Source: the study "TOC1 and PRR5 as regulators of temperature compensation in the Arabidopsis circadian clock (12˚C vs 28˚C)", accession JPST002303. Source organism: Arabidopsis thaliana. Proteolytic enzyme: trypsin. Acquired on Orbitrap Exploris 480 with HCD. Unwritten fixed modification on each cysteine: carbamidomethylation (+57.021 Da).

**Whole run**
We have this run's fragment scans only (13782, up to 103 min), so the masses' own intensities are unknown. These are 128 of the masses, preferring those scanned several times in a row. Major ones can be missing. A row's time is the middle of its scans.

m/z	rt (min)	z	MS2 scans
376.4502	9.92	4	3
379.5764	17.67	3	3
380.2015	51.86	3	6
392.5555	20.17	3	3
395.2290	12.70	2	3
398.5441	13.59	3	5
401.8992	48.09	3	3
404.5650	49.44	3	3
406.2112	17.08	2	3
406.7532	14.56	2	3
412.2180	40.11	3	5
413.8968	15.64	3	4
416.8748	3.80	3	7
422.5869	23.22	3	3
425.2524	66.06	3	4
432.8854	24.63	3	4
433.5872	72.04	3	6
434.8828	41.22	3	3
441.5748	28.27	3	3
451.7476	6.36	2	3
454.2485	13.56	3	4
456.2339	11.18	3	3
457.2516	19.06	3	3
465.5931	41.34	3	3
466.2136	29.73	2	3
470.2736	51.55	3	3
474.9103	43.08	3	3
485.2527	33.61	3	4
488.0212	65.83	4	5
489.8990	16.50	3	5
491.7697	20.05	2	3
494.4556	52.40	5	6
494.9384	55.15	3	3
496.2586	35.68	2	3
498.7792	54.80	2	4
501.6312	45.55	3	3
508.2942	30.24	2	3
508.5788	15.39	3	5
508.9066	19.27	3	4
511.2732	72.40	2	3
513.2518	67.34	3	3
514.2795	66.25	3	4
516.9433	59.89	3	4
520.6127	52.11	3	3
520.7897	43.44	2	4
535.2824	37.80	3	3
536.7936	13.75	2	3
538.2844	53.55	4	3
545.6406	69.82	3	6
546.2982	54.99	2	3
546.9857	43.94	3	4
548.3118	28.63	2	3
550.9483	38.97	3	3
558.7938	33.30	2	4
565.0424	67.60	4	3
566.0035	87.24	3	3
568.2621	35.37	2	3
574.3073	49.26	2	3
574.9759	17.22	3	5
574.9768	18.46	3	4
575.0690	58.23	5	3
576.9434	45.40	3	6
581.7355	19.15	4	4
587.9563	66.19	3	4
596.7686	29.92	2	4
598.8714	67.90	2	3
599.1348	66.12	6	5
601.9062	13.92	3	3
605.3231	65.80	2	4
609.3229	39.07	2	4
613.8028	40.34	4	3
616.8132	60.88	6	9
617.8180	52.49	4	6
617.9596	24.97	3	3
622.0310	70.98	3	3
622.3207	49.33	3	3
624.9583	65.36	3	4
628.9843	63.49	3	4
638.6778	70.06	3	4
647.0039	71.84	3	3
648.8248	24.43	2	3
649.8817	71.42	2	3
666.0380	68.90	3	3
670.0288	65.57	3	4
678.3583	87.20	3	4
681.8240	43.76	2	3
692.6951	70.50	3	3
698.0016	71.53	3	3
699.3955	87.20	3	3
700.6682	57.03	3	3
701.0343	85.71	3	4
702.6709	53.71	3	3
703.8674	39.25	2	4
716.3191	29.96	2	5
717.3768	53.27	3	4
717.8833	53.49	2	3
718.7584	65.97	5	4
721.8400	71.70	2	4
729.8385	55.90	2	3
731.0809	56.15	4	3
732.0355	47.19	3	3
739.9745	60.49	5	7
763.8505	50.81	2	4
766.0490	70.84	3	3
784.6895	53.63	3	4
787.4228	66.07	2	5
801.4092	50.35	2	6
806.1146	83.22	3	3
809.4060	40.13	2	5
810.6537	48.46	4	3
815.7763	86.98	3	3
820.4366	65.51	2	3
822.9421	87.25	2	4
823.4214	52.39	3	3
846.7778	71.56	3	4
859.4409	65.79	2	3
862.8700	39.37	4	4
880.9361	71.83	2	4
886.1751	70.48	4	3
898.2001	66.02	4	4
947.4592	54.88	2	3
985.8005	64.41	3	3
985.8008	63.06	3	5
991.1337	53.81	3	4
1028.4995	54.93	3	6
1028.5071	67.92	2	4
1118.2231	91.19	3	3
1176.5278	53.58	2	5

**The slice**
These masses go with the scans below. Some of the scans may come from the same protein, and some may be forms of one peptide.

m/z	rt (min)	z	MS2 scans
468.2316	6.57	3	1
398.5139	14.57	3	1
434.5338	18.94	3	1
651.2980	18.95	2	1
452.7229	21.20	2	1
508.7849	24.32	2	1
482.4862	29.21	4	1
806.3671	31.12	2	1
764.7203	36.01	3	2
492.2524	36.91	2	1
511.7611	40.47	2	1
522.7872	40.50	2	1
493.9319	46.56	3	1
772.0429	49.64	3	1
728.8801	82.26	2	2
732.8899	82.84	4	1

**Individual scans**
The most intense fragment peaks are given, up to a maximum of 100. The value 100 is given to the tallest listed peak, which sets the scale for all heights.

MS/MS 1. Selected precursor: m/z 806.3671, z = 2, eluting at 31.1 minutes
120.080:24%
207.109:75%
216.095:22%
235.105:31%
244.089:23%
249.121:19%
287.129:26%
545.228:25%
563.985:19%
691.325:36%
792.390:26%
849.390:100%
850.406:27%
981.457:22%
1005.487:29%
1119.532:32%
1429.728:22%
Explained peaks: 691.325 y7, 792.390 y8 +T, 849.390 y9 +G, 1005.487 y11 +GV, 1119.532 y12 +N, 235.105 b2 +SF, 207.109 a2, 216.095 int. GTG, 244.089 int. EN, 120.080 imm(F)
Putative IDs:
* SFEENGVGTGSSVEGR - 0.90
From: Probable E3 ubiquitin-protein ligase RHG1A (RHG1A, Q9FMM4)

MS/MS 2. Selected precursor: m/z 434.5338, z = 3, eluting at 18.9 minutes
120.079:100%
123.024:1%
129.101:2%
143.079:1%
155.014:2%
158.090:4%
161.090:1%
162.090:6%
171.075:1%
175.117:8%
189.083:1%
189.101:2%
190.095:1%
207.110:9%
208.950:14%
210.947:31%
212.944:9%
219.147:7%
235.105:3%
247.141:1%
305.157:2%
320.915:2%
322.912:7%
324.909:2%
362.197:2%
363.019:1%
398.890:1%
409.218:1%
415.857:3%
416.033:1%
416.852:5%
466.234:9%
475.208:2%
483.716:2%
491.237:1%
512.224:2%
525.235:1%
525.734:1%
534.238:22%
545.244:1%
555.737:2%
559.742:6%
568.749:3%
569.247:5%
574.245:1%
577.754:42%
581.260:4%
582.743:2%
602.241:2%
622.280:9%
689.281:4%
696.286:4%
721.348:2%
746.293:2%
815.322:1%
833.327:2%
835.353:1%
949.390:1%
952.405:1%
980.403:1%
Explained peaks: 175.117 y1 +R, 409.218 y3 +SF, 466.234 y4 +G, 581.260 y5 +D, 696.286 y6 +D, 483.716 y8^2+ +NR, 534.238 y9^2+ +T, 577.754 y10^2+ +S, 235.105 b2 +FS, 980.403 b9, 158.090 y1-NH3, 305.157 y2-NH3, 835.353 y7-NH3, 475.208 y8-NH3^2+, 525.235 y9-H2O^2+, 568.749 y10-H2O^2+, 569.247 y10-NH3^2+, 207.110 a2, 952.405 a9, 161.090 int. ST-CO, 171.075 int. ST-H2O, 189.083 int. ST, 120.079 imm(F), 525.734 y9-H2O^2+ isotope
Putative IDs:
* FSTNRDDGSFR - 0.99
From: Nucleolin 1 (NUCL1, Q9FVQ1)

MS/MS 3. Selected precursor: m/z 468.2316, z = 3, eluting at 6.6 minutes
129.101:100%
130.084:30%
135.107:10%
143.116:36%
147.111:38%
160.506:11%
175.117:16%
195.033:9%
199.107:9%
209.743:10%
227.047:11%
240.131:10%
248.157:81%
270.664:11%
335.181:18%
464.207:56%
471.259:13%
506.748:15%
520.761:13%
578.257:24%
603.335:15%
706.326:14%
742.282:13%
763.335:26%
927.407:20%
Explained peaks: 147.111 y1 +K, 248.157 y2 +T, 706.326 y6, 471.259 b4, 927.407 b8, 464.207 b8^2+, 520.761 b9^2+ +I, 578.257 b10^2+ +D, 129.101 y1-H2O, 130.084 y1-NH3
Putative IDs:
* GKREPEDDIDTK - 0.99
From: Nucleolin 1 (NUCL1, Q9FVQ1)

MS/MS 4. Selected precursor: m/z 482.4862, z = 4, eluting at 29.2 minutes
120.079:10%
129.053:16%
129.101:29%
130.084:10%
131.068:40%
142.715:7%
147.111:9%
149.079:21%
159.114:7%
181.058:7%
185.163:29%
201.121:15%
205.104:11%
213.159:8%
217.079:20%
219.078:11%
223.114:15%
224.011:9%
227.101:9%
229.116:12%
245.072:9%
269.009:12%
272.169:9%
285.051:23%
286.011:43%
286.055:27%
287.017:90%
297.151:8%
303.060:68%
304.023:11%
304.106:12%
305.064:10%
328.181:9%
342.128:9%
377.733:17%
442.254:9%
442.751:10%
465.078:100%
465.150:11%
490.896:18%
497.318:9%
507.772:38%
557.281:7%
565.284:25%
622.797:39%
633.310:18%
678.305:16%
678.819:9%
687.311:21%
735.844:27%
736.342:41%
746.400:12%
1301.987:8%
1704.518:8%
Explained peaks: 272.169 y2 +PR, 497.318 y4 +PK, 377.733 y6^2+ +TR, 442.254 y7^2+ +E, 507.772 y8^2+ +M, 565.284 y9^2+ +D, 622.797 y10^2+ +D, 687.311 y11^2+ +E, 735.844 y12^2+ +P, 490.896 y12^3+, 213.159 b2 +VL, 328.181 b3 +D, 678.305 y11-H2O^2+, 185.163 a2, 736.342 y12^2+ isotope
Putative IDs:
* VLDEPEDDMETRPKPR - 0.99
From: hypothetical protein (AT9943_LOCUS22923, A0A7G2FIF1)

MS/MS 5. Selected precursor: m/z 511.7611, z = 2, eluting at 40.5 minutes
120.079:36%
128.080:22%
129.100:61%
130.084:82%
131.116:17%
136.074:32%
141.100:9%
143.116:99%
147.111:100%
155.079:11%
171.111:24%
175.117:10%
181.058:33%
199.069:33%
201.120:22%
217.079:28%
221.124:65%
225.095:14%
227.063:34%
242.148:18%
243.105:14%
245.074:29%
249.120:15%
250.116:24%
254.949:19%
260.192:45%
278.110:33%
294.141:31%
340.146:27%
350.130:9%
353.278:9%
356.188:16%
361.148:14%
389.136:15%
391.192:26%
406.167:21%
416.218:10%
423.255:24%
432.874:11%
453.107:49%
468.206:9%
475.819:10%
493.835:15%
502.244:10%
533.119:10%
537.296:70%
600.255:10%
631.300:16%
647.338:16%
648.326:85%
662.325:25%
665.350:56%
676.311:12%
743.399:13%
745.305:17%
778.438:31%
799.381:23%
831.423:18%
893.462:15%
Explained peaks: 147.111 y1 +K, 260.192 y2 +I, 423.255 y3 +Y, 537.296 y4 +N, 665.350 y5 +Q, 778.438 y6 +L, 893.462 y7 +D, 245.074 b2 +ED, 600.255 b5 +LQN, 129.100 y1-H2O, 130.084 y1-NH3, 648.326 y5-NH3, 227.063 b2-H2O, 340.146 b3-H2O, 468.206 b4-H2O, 745.305 b6-H2O, 217.079 a2, 242.148 int. LQ, 243.105 int. QN, 250.116 int. NY-CO, 278.110 int. NY, 356.188 int. LQN, 391.192 int. NYI, 406.167 int. QNY, 136.074 imm(Y)
Putative IDs:
* EDLQNYIK - 0.99
From: Probable mitochondrial-processing peptidase subunit beta, mitochondrial (MPPbeta, Q42290)

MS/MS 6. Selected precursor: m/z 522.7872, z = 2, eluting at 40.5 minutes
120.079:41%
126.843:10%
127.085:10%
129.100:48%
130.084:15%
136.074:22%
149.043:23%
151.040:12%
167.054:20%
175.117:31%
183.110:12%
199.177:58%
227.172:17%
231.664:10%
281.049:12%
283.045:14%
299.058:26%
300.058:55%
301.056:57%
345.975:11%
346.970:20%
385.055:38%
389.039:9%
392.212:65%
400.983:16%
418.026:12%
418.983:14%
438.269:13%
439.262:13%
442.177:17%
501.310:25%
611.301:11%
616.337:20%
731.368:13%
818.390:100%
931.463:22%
Explained peaks: 175.117 y1 +R, 501.310 y4 +VIN, 616.337 y5 +D, 731.368 y6 +D, 818.390 y7 +S, 931.463 y8 +L, 227.172 b2 +LL, 199.177 a2
Putative IDs:
* LLSDDVINR - 0.99
From: General transcription and DNA repair factor IIH helicase/translocase subunit XPB1 (XPB1, Q38861) (or a close relative)

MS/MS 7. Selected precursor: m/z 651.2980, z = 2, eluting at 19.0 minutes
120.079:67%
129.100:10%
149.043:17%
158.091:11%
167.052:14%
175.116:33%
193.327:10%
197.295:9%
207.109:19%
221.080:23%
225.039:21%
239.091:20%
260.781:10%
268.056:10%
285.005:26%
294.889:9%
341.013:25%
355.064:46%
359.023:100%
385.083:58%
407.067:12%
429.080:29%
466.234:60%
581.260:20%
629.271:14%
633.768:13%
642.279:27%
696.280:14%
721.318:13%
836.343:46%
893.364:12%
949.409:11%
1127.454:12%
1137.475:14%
Same neutral mass as scan 2, at another charge and at about the same time. The peaks in common include scan 2's y1, y4, y5 and y6.
Explained peaks: 175.116 y1 +R, 466.234 y4 +GSF, 581.260 y5 +D, 696.280 y6 +D, 721.318 b6, 836.343 b7 +D, 893.364 b8 +G, 1127.454 b10 +SF, 158.091 y1-NH3, 1137.475 y10-NH3, 207.109 a2, 642.279 p-H2O^2+, 120.079 imm(F)
Putative IDs:
* FSTNRDDGSFR - 0.90
From: Nucleolin 1 (NUCL1, Q9FVQ1)

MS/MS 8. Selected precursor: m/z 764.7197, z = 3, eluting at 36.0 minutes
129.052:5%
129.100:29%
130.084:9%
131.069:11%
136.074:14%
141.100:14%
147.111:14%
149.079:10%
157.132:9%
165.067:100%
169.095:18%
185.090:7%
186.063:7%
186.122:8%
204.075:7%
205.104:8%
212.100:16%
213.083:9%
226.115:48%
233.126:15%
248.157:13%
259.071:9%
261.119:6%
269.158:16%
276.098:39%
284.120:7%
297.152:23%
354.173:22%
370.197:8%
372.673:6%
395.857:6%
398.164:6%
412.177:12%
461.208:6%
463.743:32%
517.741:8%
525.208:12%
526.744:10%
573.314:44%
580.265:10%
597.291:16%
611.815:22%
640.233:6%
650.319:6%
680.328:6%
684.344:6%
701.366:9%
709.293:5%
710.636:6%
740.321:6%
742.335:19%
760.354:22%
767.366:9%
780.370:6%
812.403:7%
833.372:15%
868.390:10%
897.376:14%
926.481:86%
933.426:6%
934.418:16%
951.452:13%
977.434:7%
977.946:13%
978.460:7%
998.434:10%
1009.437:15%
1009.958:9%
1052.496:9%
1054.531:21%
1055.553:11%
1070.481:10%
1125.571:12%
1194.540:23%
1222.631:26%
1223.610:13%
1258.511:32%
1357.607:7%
Explained peaks: 147.111 y1 +K, 248.157 y2 +T, 573.314 y5 +PEV, 701.366 y6 +Q, 926.481 y8 +PQ, 463.743 y8^2+, 1054.531 y10 +GA, 1125.571 y11 +A, 1222.631 y12 +P, 611.815 y12^2+, 370.197 b4, 767.366 b9, 868.390 b10 +T, 1070.481 b12 +TT, 129.100 y1-H2O, 130.084 y1-NH3, 684.344 y6-NH3, 812.403 y7-NH3, 951.452 b11-H2O, 1052.496 b12-H2O, 157.132 a2, 212.100 int. GPG, 226.115 int. PAG, 297.152 int. APQ, 354.173 int. PQQ, 398.164 int. PGGGE, 580.265 int. PQQPE
Putative IDs:
* LAQGPGGGETTTPAGAPQQPEVTK - 0.90
From: Large ribosomal subunit protein eL19z (RPL19B, Q9LUQ6)

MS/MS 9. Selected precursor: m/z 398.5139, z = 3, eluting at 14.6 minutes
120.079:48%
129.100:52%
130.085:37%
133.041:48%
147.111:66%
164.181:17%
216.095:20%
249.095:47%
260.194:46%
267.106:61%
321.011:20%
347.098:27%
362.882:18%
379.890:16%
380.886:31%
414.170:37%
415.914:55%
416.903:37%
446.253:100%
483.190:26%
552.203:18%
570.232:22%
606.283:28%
Explained peaks: 147.111 y1 +K, 260.194 y2 +I, 446.253 y4 +GE, 606.283 y5 +C, 267.106 b2 +EH, 414.170 b3 +F, 129.100 y1-H2O, 130.085 y1-NH3, 249.095 b2-H2O, 483.190 b4-H2O, 570.232 b5-H2O, 347.098 int. CGE, 120.079 imm(F), 133.041 imm(C(cam))
Putative IDs:
* EHFSSCGEIK - 0.99
From: Nucleolin 1 (NUCL1, Q9FVQ1)

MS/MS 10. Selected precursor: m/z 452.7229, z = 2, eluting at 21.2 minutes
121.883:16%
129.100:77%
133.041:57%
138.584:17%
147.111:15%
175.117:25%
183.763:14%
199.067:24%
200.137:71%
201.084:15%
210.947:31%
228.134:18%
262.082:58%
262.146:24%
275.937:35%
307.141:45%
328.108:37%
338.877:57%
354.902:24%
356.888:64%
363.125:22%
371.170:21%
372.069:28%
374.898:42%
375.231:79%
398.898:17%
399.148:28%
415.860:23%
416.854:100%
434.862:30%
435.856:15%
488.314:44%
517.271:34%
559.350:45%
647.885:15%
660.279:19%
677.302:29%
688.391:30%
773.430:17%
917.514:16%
Explained peaks: 147.111 y1 +K, 307.141 y2 +C, 517.271 y4 +PI, 677.302 y5 +C, 228.134 b2 +NL, 129.100 y1-H2O, 660.279 y5-NH3, 200.137 a2, 133.041 imm(C(cam))
Putative IDs:
* NLCPICK - 0.90
From: Probable E3 ubiquitin-protein ligase RHG1A (RHG1A, Q9FMM4) (or a close relative)

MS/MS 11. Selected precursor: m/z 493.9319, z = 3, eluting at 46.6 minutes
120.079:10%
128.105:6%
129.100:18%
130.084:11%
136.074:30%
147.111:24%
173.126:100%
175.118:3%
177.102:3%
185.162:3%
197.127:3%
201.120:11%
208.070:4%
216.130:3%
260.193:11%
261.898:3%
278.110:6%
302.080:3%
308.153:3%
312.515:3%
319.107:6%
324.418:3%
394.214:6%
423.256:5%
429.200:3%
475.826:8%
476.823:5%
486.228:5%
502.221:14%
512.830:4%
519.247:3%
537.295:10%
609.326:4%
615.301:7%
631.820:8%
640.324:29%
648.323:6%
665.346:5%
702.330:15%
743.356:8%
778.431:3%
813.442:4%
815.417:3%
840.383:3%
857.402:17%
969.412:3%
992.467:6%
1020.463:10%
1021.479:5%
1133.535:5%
Against scan 5, this peptide measures about 457.27 Da heavier. The peaks in common include scan 5's y1, y2, y3, y4, y5 and y6. Moved by the same mass: scan 5's b2 to 702.330 (b6 here).
Explained peaks: 147.111 y1 +K, 260.193 y2 +I, 423.256 y3 +Y, 537.295 y4 +N, 665.346 y5 +Q, 778.431 y6 +L, 640.324 y10^2+, 201.120 b2 +SI, 702.330 b6, 815.417 b7 +L, 129.100 y1-H2O, 130.084 y1-NH3, 648.323 y5-NH3, 631.820 y10-NH3^2+, 173.126 a2, 278.110 int. NY, 502.221 int. TRED, 519.247 int. LQNY, 136.074 imm(Y)
Putative IDs:
* SITREDLQNYIK - 0.99
From: Probable mitochondrial-processing peptidase subunit beta, mitochondrial (MPPbeta, Q42290)

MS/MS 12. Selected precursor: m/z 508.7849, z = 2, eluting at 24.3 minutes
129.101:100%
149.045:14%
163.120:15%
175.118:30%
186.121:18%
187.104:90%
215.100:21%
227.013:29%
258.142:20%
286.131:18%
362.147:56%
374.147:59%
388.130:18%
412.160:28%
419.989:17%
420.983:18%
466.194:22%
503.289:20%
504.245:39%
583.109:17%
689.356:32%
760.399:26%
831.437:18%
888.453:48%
Explained peaks: 175.118 y1 +R, 503.289 y5, 689.356 y6 +W, 760.399 y7 +A, 831.437 y8 +A, 888.453 y9 +G, 186.121 b2 +KG
Putative IDs:
* KGAAWGASLR - 0.99
From: Eukaryotic translation initiation factor isoform 4E (EIF(ISO)4E, O04663)

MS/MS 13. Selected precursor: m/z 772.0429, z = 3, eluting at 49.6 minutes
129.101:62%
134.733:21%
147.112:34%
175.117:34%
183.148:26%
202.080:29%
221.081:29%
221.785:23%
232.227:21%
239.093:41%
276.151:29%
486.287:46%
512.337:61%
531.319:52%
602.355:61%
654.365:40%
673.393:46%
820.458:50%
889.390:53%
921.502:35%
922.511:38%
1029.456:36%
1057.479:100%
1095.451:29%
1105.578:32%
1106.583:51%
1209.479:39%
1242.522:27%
Explained peaks: 175.117 y1 +R, 531.319 y5, 602.355 y6 +A, 673.393 y7 +A, 820.458 y8 +F, 921.502 y9 +T, 1105.578 y11 +PS, 202.080 b2 +SN, 1095.451 b10, 922.511 y9 isotope
Putative IDs:
* SNPSDHQETVNPSTFAAGTVVR - 0.90
From: Probable E3 ubiquitin-protein ligase RHG1A (RHG1A, Q9FMM4)

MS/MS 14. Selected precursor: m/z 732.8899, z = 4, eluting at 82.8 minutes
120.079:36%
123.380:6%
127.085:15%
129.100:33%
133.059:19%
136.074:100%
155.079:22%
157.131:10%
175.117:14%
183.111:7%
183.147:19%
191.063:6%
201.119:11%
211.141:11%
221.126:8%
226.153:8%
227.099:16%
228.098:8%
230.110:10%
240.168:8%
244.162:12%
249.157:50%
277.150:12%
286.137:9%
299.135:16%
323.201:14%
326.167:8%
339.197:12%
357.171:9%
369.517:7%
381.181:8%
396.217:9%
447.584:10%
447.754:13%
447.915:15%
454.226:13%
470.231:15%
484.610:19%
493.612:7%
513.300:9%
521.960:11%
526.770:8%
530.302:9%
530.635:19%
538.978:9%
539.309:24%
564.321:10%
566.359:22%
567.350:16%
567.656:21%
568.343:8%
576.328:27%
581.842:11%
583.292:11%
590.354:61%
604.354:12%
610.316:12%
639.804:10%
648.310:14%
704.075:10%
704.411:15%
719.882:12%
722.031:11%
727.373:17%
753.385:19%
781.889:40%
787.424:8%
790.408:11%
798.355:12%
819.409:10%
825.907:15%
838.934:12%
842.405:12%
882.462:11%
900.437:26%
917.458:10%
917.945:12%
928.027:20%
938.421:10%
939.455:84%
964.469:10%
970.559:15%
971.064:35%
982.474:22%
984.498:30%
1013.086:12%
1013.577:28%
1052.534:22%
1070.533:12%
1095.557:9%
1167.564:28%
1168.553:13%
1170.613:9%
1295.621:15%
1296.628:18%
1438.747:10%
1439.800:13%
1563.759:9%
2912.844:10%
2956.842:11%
Explained peaks: 175.117 y1 +R, 564.321 y4 +NKF, 727.373 y5 +Y, 842.405 y6 +D, 939.455 y7 +P, 470.231 y7^2+, 1052.534 y8 +L, 526.770 y8^2+, 1167.564 y9 +D, 1295.621 y10 +Q, 648.310 y10^2+, 753.385 y12^2+ +PI, 781.889 y13^2+ +G, 917.458 y16^2+ +SAI, 277.150 b2 +YI, 798.355 b6, 982.474 b8 +IA, 1095.557 b9 +I, 639.804 y10-NH3^2+, 964.469 b8-H2O, 249.157 a2, 326.167 int. DLP, 339.197 int. PIQ, 357.171 int. IQD, 396.217 int. GPIQ, 454.226 int. PIQD, 120.079 imm(F), 136.074 imm(Y), 1296.628 y10 isotope
Putative IDs:
* YIYDKDIAISAIGPIQDLPDYNKFR - 0.90
From: Probable mitochondrial-processing peptidase subunit beta, mitochondrial (MPPbeta, Q42290)

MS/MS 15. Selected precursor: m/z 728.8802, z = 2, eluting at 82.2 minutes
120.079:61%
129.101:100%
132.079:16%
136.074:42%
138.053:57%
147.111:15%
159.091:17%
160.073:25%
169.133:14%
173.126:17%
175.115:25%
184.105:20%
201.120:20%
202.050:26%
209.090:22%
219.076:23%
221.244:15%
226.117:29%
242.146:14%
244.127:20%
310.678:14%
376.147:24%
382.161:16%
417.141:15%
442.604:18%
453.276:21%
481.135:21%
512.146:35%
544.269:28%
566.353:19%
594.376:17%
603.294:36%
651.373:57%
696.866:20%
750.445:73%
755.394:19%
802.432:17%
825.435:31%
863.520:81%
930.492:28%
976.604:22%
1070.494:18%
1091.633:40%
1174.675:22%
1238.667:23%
Explained peaks: 175.115 y1 +R, 651.373 y5, 750.445 y6 +V, 863.520 y7 +L, 976.604 y8 +I, 1091.633 y9 +D, 1238.667 y10 +M[Oxidation], 219.076 b2 +AM[Oxidation], 481.135 b4 +M[Oxidation]D, 696.866 p-CH4SO^2+, 376.147 int. M[Oxidation]DI, 136.074 imm(Y)
Putative IDs:
* AM[Oxidation]M[Oxidation]DILVSLIYR - 0.99
From: Eukaryotic translation initiation factor 3 subunit C (TIF3C1, O49160)

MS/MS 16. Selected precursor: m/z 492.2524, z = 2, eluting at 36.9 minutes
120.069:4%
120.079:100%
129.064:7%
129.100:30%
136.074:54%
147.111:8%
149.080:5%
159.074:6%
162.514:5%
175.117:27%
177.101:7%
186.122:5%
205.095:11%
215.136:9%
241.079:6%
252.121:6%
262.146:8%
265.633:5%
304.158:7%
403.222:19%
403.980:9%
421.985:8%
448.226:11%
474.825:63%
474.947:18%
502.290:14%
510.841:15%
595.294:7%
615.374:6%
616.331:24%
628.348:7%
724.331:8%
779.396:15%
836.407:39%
Explained peaks: 175.117 y1 +R, 304.158 y2 +E, 403.222 y3 +V, 502.290 y4 +V, 616.331 y5 +N, 779.396 y6 +Y, 836.407 y7 +G, 205.095 b2 +FG, 177.101 a2, 120.079 imm(F), 136.074 imm(Y)
Putative IDs:
* FGYNVVER - 0.99
From: Methionine aminopeptidase 1B, chloroplastic (MAP1B, Q9FV52)

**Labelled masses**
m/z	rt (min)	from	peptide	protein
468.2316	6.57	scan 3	GKREPEDDIDTK	NUCL1
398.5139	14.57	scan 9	EHFSSCGEIK	NUCL1
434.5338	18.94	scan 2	FSTNRDDGSFR	NUCL1
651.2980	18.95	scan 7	FSTNRDDGSFR	NUCL1
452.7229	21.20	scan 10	NLCPICK	RHG1A (or a close relative)
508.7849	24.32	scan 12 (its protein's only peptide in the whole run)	KGAAWGASLR	EIF(ISO)4E (rests on one peptide)
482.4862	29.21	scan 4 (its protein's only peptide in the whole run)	VLDEPEDDMETRPKPR	hypothetical protein (A0A7G2FIF1) (rests on one peptide)
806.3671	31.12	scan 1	SFEENGVGTGSSVEGR	RHG1A
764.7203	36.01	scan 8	LAQGPGGGETTTPAGAPQQPEVTK	RPL19B
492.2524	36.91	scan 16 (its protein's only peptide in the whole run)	FGYNVVER	MAP1B (rests on one peptide)
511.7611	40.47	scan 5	EDLQNYIK	MPPbeta
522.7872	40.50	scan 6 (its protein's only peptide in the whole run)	LLSDDVINR	XPB1 (or a close relative) (rests on one peptide)
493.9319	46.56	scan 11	SITREDLQNYIK	MPPbeta
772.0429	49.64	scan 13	SNPSDHQETVNPSTFAAGTVVR	RHG1A
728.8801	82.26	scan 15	AM[Oxidation]M[Oxidation]DILVSLIYR	TIF3C1
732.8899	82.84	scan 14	YIYDKDIAISAIGPIQDLPDYNKFR	MPPbeta

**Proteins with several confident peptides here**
- Scans 1, 10 and 13: 3 peptides of Probable E3 ubiquitin-protein ligase RHG1A (RHG1A, Q9FMM4). These scans cover residues 162-177, 267-288 and 672-678 of its 691 residues. 1 of the peptides could also come from a close relative.
- Scans 2, 3, 7 and 9: 3 peptides of Nucleolin 1 (NUCL1, Q9FVQ1). These scans cover residues 23-34, 328-338 and 423-432 of its 557 residues.
- Scans 5, 11 and 14: 3 peptides of Probable mitochondrial-processing peptidase subunit beta, mitochondrial (MPPbeta, Q42290). These scans cover residues 260-271 and 499-523 of its 531 residues.